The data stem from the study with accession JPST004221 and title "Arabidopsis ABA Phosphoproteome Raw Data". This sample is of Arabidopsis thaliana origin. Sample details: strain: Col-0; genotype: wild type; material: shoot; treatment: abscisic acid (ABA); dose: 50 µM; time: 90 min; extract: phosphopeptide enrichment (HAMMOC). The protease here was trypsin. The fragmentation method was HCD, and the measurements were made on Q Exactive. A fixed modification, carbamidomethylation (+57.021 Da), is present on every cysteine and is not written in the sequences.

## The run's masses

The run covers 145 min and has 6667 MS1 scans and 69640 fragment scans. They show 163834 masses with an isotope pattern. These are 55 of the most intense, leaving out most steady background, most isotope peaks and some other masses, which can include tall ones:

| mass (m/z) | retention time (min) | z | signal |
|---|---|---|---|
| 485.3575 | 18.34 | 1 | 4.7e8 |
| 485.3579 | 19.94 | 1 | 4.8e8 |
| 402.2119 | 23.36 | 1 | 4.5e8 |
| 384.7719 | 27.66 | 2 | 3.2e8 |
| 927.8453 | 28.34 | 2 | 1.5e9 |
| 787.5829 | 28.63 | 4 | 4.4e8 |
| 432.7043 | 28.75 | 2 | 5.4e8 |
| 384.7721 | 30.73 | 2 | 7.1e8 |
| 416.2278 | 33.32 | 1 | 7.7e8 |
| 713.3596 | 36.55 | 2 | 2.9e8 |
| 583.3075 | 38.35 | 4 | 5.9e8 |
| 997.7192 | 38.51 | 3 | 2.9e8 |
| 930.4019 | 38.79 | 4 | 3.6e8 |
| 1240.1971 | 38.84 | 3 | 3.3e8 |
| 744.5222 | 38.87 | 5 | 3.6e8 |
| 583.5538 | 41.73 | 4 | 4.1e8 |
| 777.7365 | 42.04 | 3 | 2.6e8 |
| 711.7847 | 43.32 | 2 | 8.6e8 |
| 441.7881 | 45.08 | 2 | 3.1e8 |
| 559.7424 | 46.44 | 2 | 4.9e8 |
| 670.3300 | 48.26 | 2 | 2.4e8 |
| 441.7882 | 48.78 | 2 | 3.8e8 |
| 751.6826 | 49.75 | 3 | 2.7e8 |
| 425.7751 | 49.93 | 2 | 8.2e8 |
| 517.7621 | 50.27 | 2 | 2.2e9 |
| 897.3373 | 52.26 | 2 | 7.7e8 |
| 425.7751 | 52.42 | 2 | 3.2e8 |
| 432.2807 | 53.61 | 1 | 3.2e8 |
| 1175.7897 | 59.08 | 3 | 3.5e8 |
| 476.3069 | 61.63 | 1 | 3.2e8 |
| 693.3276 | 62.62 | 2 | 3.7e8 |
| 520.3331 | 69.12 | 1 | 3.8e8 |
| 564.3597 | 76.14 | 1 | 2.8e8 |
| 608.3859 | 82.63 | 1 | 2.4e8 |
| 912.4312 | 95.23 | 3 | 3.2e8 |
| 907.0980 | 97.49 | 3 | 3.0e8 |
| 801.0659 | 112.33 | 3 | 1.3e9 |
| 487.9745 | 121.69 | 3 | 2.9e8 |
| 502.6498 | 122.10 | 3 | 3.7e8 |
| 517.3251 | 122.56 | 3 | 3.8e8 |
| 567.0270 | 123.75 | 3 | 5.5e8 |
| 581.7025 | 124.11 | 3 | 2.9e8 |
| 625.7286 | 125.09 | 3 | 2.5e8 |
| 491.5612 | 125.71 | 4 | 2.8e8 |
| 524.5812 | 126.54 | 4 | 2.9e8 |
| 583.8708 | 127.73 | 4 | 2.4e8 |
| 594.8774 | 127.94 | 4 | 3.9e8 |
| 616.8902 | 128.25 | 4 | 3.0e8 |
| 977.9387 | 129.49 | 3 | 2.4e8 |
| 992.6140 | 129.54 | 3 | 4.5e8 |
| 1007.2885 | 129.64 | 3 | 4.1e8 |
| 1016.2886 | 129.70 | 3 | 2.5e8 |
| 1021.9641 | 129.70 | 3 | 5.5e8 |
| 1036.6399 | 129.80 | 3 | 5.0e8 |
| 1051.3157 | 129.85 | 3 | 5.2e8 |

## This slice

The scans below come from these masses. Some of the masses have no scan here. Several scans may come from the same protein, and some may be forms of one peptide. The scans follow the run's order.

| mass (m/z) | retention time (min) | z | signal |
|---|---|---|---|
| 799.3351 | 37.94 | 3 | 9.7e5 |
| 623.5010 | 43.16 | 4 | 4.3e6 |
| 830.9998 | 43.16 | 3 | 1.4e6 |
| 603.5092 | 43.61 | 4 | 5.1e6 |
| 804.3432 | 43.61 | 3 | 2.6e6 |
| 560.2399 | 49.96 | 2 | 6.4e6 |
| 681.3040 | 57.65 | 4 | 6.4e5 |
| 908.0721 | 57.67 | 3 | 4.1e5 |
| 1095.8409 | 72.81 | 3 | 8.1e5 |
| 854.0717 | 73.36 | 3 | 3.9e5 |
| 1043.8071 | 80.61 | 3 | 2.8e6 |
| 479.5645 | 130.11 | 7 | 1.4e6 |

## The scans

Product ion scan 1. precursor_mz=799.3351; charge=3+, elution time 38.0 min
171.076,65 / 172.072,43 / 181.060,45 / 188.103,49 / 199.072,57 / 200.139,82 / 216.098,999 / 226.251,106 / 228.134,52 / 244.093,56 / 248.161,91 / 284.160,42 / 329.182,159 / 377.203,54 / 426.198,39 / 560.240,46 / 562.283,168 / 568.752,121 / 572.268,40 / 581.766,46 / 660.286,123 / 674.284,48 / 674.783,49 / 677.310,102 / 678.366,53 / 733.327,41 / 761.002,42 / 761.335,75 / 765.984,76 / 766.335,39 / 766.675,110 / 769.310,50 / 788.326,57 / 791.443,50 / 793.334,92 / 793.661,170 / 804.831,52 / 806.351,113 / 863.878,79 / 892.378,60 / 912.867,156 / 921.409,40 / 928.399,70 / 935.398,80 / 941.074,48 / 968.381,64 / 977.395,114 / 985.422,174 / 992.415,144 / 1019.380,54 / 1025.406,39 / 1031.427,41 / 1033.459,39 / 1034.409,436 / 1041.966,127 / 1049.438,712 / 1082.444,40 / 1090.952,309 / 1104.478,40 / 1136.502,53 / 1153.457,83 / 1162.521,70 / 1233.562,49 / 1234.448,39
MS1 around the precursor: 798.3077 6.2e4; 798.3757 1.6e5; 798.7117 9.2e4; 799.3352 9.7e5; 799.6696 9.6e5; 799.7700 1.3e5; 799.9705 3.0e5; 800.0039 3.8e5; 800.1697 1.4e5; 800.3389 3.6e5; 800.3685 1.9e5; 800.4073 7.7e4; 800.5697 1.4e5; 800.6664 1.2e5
Peak annotations: {"248.161": "y2", "377.203": "y3", "562.283": "y5", "677.310": "y6", "806.351": "y7", "935.398": "y8", "992.415": "y9", "1049.438": "y10", "1162.521": "y11", "581.766": "y11++", "1233.562": "y12", "769.310": "y14++", "804.831": "y15++", "912.867": "y17++", "977.395": "y18++", "1034.409": "y19++", "1090.952": "y20++", "216.098": "b2", "329.182": "b3", "572.268": "b5", "674.284": "b12++", "660.286": "y6-NH3", "1031.427": "y10-H2O", "863.878": "y17-H3PO4++", "928.399": "y18-H3PO4++", "968.381": "y18-H2O++", "985.422": "y19-H3PO4++", "1025.406": "y19-H2O++", "1041.966": "y20-H3PO4++", "1082.444": "y20-NH3++", "199.072": "b2-NH3", "426.198": "b4-NH3", "1136.502": "b11-H3PO4", "568.752": "b11-H3PO4++", "188.103": "a2", "766.675": "p-H3PO4+++", "793.334": "p-H2O+++", "793.661": "p-NH3+++", "200.139": "int. NI-CO", "228.134": "int. NI", "244.093": "int. NE", "674.783": "b12++ isotope"}
Possible peptides:
#1 TNINESEAHS[Phospho]AIGGEEDGQETK: high, 95%
From: Similarity to heat shock protein (Q9FND5)

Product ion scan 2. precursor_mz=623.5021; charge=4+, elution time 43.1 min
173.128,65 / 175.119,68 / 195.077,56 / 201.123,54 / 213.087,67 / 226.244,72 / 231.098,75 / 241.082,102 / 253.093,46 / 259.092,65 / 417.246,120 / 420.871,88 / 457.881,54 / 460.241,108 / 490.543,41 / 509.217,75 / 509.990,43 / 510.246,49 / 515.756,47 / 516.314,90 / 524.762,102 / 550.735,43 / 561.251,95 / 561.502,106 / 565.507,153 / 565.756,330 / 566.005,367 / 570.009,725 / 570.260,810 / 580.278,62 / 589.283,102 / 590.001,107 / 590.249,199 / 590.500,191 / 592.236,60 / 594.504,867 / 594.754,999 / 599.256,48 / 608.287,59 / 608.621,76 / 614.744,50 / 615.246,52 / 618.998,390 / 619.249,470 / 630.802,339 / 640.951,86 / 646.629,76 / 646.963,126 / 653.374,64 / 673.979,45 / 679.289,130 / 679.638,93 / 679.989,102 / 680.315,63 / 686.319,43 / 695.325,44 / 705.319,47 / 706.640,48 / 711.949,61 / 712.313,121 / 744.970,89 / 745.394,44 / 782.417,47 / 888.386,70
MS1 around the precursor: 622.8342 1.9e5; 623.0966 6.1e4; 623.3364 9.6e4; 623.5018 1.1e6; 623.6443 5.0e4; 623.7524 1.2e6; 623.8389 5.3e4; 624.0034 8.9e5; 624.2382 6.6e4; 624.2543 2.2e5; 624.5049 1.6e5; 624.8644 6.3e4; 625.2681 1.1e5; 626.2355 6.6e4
Peak annotations: {"175.119": "y1", "417.246": "y3", "516.314": "y4", "653.374": "y5", "782.417": "y6", "460.241": "y7++", "524.762": "y8++", "589.283": "y9++", "711.949": "y16+++", "744.970": "y17+++", "259.092": "b2", "515.756": "y8-H2O++", "580.278": "y9-H2O++", "630.802": "y10-H3PO4++", "695.325": "y11-H3PO4++", "241.082": "b2-H2O", "592.236": "b5-H2O", "705.319": "b6-H2O", "231.098": "a2", "618.998": "p-H2O++++", "619.249": "p-NH3++++"}
Possible peptides:
#1 EEVDHIS[Phospho]NET[Phospho]EEHEHVLER: very high, 99%
From: Similarity to heat shock protein (Q9FND5)

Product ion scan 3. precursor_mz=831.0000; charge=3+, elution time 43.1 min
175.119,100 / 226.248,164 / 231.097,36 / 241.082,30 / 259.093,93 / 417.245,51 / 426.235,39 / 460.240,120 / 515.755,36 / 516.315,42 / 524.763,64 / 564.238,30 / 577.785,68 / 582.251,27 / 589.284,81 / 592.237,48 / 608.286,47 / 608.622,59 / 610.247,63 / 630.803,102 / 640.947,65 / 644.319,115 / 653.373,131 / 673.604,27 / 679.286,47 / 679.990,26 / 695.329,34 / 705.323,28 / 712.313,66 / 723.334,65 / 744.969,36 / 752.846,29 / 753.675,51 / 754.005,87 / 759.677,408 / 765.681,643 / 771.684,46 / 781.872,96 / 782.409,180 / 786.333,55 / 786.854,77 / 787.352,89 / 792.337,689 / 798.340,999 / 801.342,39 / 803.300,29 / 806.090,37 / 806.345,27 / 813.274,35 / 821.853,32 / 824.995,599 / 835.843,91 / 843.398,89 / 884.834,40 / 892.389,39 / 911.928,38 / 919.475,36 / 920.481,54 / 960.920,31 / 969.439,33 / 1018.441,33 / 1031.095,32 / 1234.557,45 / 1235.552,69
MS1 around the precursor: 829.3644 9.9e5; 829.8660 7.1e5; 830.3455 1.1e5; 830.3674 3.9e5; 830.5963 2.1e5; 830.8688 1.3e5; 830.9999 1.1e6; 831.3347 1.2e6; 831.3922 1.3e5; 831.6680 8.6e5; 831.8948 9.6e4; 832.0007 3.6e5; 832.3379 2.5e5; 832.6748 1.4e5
Same neutral mass as scan 2, in a different charge state and at about the same time. The peaks in common include that scan's y3, y4, y5, y6, y7++, y8++, y9++ and y17+++.
Peak annotations: {"175.119": "y1", "417.245": "y3", "516.315": "y4", "653.373": "y5", "782.409": "y6", "919.475": "y7", "460.240": "y7++", "524.763": "y8++", "589.284": "y9++", "884.834": "y13++", "744.969": "y17+++", "259.093": "b2", "610.247": "b5", "723.334": "b6", "515.755": "y8-H2O++", "630.803": "y10-H3PO4++", "695.329": "y11-H3PO4++", "835.843": "y13-H3PO4++", "892.389": "y14-H3PO4++", "960.920": "y15-H3PO4++", "241.082": "b2-H2O", "592.237": "b5-H2O", "705.323": "b6-H2O", "231.097": "a2", "582.251": "a5", "798.340": "p-H3PO4+++", "824.995": "p-H2O+++"}
Possible peptides:
#1 EEVDHIS[Phospho]NET[Phospho]EEHEHVLER: very high, 99%
From: Similarity to heat shock protein (Q9FND5)

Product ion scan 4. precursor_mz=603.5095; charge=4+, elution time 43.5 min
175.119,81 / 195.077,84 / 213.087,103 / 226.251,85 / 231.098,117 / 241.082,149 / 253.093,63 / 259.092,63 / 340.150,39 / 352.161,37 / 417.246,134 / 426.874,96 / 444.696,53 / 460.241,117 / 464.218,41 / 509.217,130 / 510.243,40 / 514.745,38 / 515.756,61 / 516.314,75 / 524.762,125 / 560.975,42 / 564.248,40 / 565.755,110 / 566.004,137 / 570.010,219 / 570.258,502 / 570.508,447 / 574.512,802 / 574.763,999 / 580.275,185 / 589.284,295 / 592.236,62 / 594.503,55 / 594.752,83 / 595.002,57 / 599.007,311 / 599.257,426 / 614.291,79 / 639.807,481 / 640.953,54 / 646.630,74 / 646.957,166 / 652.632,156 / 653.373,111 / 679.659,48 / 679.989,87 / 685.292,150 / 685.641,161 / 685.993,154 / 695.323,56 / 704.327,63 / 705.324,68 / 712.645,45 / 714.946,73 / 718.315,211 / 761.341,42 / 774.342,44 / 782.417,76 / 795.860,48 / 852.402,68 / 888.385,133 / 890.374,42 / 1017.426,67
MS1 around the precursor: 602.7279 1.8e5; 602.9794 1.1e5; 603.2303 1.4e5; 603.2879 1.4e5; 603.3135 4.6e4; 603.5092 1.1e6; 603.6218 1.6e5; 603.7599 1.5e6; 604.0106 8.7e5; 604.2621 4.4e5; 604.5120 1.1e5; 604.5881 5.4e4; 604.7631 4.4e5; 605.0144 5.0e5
Compared with scan 3, this peptide measures about 79.97 Da lighter. Shared peaks include that scan's y1, y3, y4, y5, y6, y7++, y8++ and y9++. Moved by the same mass, divided by the ion's charge: scan 3's y17+++ to 718.315.
Peak annotations: {"175.119": "y1", "417.246": "y3", "516.314": "y4", "653.373": "y5", "782.417": "y6", "460.241": "y7++", "524.762": "y8++", "589.284": "y9++", "639.807": "y10++", "426.874": "y10+++", "704.327": "y11++", "685.292": "y16+++", "718.315": "y17+++", "259.092": "b2", "515.756": "y8-H2O++", "580.275": "y9-H2O++", "695.323": "y11-H2O++", "795.860": "y13-H3PO4++", "852.402": "y14-H3PO4++", "241.082": "b2-H2O", "340.150": "b3-H2O", "592.236": "b5-H2O", "705.324": "b6-H2O", "231.098": "a2", "599.007": "p-H2O++++", "599.257": "p-NH3++++", "253.093": "int. DH", "352.161": "int. VDH"}
Possible peptides:
#1 EEVDHIS[Phospho]NETEEHEHVLER: very high, 99%
From: Similarity to heat shock protein (Q9FND5)

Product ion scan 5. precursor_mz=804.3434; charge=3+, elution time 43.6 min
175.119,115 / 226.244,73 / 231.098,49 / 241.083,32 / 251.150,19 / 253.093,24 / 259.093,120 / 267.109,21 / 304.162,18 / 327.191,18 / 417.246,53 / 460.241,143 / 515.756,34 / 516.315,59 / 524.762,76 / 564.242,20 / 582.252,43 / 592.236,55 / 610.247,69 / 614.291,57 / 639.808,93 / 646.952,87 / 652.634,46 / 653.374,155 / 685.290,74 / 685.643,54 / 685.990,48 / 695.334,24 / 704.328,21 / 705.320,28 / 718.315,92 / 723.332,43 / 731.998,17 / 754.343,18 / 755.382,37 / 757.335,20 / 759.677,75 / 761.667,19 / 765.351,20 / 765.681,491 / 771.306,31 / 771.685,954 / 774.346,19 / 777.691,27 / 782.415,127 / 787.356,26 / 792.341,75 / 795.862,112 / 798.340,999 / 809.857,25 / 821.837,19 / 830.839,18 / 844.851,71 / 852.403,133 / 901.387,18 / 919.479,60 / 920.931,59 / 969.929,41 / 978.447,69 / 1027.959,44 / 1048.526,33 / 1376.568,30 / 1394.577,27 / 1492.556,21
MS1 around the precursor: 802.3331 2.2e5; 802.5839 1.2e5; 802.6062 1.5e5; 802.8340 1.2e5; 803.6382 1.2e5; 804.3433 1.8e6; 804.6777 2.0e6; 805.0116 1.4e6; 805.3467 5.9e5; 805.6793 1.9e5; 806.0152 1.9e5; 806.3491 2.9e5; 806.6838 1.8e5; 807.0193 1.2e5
The same neutral mass as scan 4, in a different charge state and at about the same time. The peaks in common include that scan's y5, y6, y7++, y8++, y10++, y11++, y16+++ and y17+++.
Peak annotations: {"175.119": "y1", "304.162": "y2", "417.246": "y3", "516.315": "y4", "653.374": "y5", "327.191": "y5++", "782.415": "y6", "919.479": "y7", "460.241": "y7++", "1048.526": "y8", "524.762": "y8++", "639.808": "y10++", "704.328": "y11++", "844.851": "y13++", "901.387": "y14++", "969.929": "y15++", "685.290": "y16+++", "718.315": "y17+++", "259.093": "b2", "610.247": "b5", "723.332": "b6", "1492.556": "b12", "515.756": "y8-H2O++", "795.862": "y13-H3PO4++", "852.403": "y14-H3PO4++", "920.931": "y15-H3PO4++", "978.447": "y16-H3PO4++", "241.083": "b2-H2O", "592.236": "b5-H2O", "705.320": "b6-H2O", "1394.577": "b12-H3PO4", "830.839": "b14-H3PO4++", "231.098": "a2", "582.252": "a5", "695.334": "a6", "771.685": "p-H3PO4+++", "798.340": "p-H2O+++", "251.150": "int. HI", "253.093": "int. DH", "267.109": "int. EH"}
Possible peptides:
#1 EEVDHIS[Phospho]NETEEHEHVLER: very high, 99%
From: Similarity to heat shock protein (Q9FND5)

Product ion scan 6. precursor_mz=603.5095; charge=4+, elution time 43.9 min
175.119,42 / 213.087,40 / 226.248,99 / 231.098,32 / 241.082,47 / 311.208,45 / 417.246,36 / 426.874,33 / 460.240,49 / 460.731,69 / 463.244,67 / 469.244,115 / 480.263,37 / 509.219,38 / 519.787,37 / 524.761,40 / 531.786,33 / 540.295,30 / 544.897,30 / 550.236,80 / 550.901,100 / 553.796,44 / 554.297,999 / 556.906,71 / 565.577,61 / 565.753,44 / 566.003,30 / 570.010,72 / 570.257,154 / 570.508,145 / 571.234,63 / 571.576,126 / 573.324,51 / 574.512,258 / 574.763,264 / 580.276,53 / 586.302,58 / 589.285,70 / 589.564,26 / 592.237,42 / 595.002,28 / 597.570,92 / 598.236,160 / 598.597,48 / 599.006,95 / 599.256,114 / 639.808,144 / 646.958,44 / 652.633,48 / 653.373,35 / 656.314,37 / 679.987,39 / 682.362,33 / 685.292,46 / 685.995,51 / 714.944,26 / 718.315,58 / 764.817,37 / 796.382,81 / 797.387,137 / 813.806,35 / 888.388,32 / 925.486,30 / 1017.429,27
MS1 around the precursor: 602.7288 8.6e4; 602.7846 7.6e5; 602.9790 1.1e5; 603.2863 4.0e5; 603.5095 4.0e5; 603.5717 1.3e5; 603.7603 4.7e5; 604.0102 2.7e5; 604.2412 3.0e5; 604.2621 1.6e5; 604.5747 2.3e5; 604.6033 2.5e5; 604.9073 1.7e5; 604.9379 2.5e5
The same precursor as scan 4 and at about the same time. Shared peaks include scan 4's y5, y7++, y8++, y9++, y10++, y10+++, y16+++ and y17+++.
Peak annotations: {"175.119": "y1", "417.246": "y3", "653.373": "y5", "460.240": "y7++", "524.761": "y8++", "589.285": "y9++", "639.808": "y10++", "426.874": "y10+++", "685.292": "y16+++", "718.315": "y17+++", "580.276": "y9-H2O++", "241.082": "b2-H2O", "592.237": "b5-H2O", "231.098": "a2", "599.006": "p-H2O++++", "599.256": "p-NH3++++"}
Possible peptides:
#1 EEVDHIS[Phospho]NETEEHEHVLER: very high, 98%
From: Similarity to heat shock protein (Q9FND5)

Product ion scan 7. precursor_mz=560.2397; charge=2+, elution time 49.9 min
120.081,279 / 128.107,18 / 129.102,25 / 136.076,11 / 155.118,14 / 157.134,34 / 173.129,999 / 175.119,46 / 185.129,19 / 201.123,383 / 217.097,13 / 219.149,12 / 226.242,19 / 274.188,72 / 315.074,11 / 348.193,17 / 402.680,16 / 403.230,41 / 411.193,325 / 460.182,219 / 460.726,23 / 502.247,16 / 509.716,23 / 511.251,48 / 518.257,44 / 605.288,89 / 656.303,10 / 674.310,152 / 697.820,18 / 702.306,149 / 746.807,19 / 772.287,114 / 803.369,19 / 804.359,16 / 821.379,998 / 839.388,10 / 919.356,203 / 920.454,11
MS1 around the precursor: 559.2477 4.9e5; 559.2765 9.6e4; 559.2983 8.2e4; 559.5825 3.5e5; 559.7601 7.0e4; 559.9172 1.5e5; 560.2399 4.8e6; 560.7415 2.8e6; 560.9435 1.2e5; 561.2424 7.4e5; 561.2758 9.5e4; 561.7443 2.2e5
Peak annotations: {"175.119": "y1", "274.188": "y2", "403.230": "y3", "518.257": "y4", "605.288": "y5", "772.287": "y6", "919.356": "y7", "460.182": "y7++", "509.716": "y8++", "201.123": "b2", "348.193": "b3", "674.310": "y6-H3PO4", "821.379": "y7-H3PO4", "411.193": "y7-H3PO4++", "920.454": "y8-H3PO4", "460.726": "y8-H3PO4++", "173.129": "a2", "511.251": "p-H3PO4++", "315.074": "int. FS[Phospho]", "120.081": "imm. F"}
Possible peptides:
#1 TVFS[Phospho]SDEVR: very high, 99%
From: Similarity to heat shock protein (Q9FND5)

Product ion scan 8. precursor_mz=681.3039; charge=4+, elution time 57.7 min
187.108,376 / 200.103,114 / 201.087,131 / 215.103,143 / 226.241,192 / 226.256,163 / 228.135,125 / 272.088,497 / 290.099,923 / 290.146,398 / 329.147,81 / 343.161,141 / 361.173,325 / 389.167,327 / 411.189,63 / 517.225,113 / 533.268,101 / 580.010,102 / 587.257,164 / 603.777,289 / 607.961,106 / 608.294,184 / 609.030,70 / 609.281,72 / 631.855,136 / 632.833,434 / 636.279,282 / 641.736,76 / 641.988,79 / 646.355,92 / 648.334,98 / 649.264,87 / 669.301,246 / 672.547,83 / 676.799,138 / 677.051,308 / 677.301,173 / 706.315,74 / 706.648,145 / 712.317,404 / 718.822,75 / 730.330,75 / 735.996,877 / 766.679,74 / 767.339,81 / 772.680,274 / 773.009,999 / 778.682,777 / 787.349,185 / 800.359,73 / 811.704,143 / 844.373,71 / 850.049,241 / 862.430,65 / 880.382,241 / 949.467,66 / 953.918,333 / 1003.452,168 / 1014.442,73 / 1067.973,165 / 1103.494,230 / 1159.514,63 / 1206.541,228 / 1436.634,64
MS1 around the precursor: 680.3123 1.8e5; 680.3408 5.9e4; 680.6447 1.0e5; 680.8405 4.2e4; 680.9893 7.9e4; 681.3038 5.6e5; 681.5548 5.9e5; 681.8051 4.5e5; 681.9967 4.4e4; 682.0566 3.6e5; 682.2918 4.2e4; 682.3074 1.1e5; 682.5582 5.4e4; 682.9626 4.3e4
Peak annotations: {"290.146": "y2", "533.268": "y4", "646.355": "y5", "862.430": "y7", "949.467": "y8", "1206.541": "y10", "603.777": "y10++", "1436.634": "y12", "718.822": "y12++", "787.349": "y13++", "880.382": "y15++", "587.257": "y15+++", "953.918": "y16++", "636.279": "y16+++", "1003.452": "y17++", "669.301": "y17+++", "1067.973": "y18++", "712.317": "y18+++", "1103.494": "y19++", "735.996": "y19+++", "778.682": "y20+++", "609.030": "y21++++", "850.049": "y22+++", "290.099": "b3", "389.167": "b4", "517.225": "b5", "1159.514": "b21++", "272.088": "b3-H2O", "361.173": "a4", "676.799": "p-H2O++++", "677.051": "p-NH3++++", "187.108": "int. DV-CO", "200.103": "int. QA", "201.087": "int. AE", "215.103": "int. DV", "228.135": "int. VQ", "329.147": "int. QAE", "343.161": "int. DVQ", "609.281": "y21++++ isotope", "677.301": "p-NH3++++ isotope"}
Possible peptides:
#1 SSDVQAEVFGEHTEPCSSEIKDDR: very high, 99%
From: Similarity to heat shock protein (Q9FND5)

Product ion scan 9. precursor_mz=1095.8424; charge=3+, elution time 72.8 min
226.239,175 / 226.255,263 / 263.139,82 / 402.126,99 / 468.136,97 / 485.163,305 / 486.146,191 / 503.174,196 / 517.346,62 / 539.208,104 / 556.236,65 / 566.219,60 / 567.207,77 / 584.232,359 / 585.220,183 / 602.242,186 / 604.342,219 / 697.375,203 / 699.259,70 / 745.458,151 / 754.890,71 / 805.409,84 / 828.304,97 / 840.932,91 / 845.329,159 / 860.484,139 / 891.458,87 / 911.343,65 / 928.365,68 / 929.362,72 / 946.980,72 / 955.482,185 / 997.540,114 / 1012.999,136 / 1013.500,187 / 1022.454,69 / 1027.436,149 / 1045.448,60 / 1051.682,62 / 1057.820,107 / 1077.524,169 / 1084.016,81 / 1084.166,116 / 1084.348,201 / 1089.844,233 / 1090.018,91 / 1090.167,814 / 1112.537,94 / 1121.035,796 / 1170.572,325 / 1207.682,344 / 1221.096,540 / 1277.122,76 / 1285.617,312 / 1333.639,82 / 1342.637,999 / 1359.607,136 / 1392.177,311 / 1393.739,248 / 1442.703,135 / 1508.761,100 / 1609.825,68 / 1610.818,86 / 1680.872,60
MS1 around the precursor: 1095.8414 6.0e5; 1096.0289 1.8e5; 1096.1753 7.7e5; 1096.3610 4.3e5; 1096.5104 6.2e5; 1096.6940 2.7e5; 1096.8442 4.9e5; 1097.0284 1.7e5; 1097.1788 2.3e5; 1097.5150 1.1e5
Peak annotations: {"517.346": "y4", "745.458": "y6", "860.484": "y7", "997.540": "y8", "1207.682": "y10", "604.342": "y10++", "1393.739": "y12", "697.375": "y12++", "1508.761": "y13", "754.890": "y13++", "1609.825": "y14", "805.409": "y14++", "1680.872": "y15", "840.932": "y15++", "891.458": "y16++", "955.482": "y17++", "1012.999": "y18++", "1077.524": "y19++", "1121.035": "y20++", "1170.572": "y21++", "1221.096": "y22++", "1285.617": "y23++", "1342.637": "y24++", "1392.177": "y25++", "1442.703": "y26++", "402.126": "b4", "503.174": "b5", "602.242": "b6", "845.329": "b8", "1045.448": "b10", "946.980": "y17-NH3++", "1333.639": "y24-H2O++", "485.163": "b5-H2O", "486.146": "b5-NH3", "584.232": "b6-H2O", "585.220": "b6-NH3", "699.259": "b7-NH3", "828.304": "b8-NH3", "928.365": "b9-H2O", "1027.436": "b10-H2O", "1089.844": "p-H2O+++", "1090.167": "p-NH3+++", "929.362": "b9-H2O isotope", "1013.500": "y18++ isotope", "1610.818": "y14 isotope"}
Possible peptides:
#1 N[Deamidated]GDNTVNETVSEDQTATDGEPLHDVETIKR: very high, 98%
From: Similarity to heat shock protein (Q9FND5)

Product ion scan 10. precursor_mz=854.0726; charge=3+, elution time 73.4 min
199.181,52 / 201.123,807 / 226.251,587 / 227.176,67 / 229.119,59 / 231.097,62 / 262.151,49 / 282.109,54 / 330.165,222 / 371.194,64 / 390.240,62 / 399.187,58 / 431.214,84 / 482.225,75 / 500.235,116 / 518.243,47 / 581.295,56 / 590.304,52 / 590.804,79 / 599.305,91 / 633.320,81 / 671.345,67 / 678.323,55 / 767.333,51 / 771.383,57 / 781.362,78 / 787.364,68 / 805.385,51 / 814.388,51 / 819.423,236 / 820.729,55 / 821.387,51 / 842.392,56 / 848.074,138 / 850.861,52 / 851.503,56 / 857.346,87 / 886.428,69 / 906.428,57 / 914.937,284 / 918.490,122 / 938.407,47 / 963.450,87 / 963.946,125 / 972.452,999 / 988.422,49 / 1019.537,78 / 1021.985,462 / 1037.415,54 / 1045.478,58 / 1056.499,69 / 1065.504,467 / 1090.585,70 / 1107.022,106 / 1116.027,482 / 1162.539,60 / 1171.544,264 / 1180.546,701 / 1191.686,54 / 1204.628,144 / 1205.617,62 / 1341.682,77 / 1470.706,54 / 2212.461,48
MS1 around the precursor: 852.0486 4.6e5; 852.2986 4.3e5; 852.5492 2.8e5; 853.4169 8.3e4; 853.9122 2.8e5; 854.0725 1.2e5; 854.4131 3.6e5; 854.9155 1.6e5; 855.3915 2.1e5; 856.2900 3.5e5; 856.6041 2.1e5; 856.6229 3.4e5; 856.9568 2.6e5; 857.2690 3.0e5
Peak annotations: {"262.151": "y2", "633.320": "y5", "819.423": "y7", "918.490": "y8", "1019.537": "y9", "1090.585": "y10", "1204.628": "y11", "1341.682": "y12", "671.345": "y12++", "1470.706": "y13", "771.383": "y14++", "886.428": "y16++", "914.937": "y17++", "972.452": "y18++", "1021.985": "y19++", "1065.504": "y20++", "1116.027": "y21++", "1180.546": "y22++", "787.364": "y22+++", "201.123": "b2", "330.165": "b3", "431.214": "b4", "518.243": "b5", "906.428": "y17-NH3++", "963.450": "y18-H2O++", "963.946": "y18-NH3++", "1056.499": "y20-H2O++", "1107.022": "y21-H2O++", "1171.544": "y22-H2O++", "500.235": "b5-H2O", "599.305": "b6-H2O", "848.074": "p-H2O+++", "229.119": "int. VE", "231.097": "int. ET"}
Possible peptides:
#1 TVETSVN[Deamidated]GTEAEHNATVSVEEISR: very high, 99%
From: Similarity to heat shock protein (Q9FND5)

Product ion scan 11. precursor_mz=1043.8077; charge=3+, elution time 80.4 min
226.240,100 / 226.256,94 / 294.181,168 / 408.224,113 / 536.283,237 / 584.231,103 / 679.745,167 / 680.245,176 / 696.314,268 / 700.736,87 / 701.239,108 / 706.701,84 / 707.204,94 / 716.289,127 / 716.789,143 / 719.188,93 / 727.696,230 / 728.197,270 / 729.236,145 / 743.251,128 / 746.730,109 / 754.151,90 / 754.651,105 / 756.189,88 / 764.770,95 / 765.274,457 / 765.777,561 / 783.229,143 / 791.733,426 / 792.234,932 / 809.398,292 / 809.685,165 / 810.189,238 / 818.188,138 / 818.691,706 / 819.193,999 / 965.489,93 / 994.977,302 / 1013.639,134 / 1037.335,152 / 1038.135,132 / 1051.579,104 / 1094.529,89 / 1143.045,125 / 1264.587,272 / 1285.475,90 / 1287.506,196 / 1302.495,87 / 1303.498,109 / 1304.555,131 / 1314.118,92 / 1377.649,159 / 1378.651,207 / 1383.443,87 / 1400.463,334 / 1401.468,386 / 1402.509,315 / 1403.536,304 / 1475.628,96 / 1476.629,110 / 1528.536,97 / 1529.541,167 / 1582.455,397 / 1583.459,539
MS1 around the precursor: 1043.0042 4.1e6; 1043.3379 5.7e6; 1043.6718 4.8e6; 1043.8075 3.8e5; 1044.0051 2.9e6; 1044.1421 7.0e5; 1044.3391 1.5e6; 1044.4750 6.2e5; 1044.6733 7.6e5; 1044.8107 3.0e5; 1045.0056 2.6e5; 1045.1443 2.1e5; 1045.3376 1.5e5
Peak annotations: {"1051.579": "y9", "1143.045": "y21++", "1264.587": "y23++", "1314.118": "y24++", "716.289": "b7", "584.231": "b6-H2O", "1038.135": "p-NH3+++"}
Possible peptides:
#1 N[Deamidated]GDNTVNETVSEDQTATDGEPLHDVETIK: low, 40%
#2 NGDN[Deamidated]TVNETVSEDQTATDGEPLHDVETIK: very low, 15%
#3 anything else: low, 45%
From: Similarity to heat shock protein (Q9FND5), if the peptide is right

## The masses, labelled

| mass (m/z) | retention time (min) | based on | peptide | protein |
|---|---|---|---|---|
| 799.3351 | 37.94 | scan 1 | TNINESEAHS[Phospho]AIGGEEDGQETK | Similarity to heat shock protein (Q9FND5) |
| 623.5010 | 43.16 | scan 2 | EEVDHIS[Phospho]NET[Phospho]EEHEHVLER | Similarity to heat shock protein (Q9FND5) |
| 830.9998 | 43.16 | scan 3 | EEVDHIS[Phospho]NET[Phospho]EEHEHVLER | Similarity to heat shock protein (Q9FND5) |
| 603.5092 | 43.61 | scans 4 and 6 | EEVDHIS[Phospho]NETEEHEHVLER | Similarity to heat shock protein (Q9FND5) |
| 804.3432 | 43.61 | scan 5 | EEVDHIS[Phospho]NETEEHEHVLER | Similarity to heat shock protein (Q9FND5) |
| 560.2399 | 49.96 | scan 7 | TVFS[Phospho]SDEVR | Similarity to heat shock protein (Q9FND5) |
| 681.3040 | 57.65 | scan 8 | SSDVQAEVFGEHTEPCSSEIKDDR | Similarity to heat shock protein (Q9FND5) |
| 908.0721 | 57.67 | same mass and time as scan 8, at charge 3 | SSDVQAEVFGEHTEPCSSEIKDDR | Similarity to heat shock protein (Q9FND5) |
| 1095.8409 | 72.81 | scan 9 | N[Deamidated]GDNTVNETVSEDQTATDGEPLHDVETIKR | Similarity to heat shock protein (Q9FND5) |
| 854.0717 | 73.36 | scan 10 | TVETSVN[Deamidated]GTEAEHNATVSVEEISR | Similarity to heat shock protein (Q9FND5) |
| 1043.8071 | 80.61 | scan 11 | N[Deamidated]GDNTVNETVSEDQTATDGEPLHDVETIK (only a guess) | Similarity to heat shock protein (Q9FND5), if the peptide is right |
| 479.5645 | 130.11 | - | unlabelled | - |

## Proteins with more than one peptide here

- Scans 1, 2, 3, 4, 5, 6, 7, 8, 9 and 10: 6 peptides of Similarity to heat shock protein (Q9FND5). These scans cover residues 215-268, 418-439, 471-494, 640-658 and 697-705 of its 2910 residues. Scan 11 may belong here too.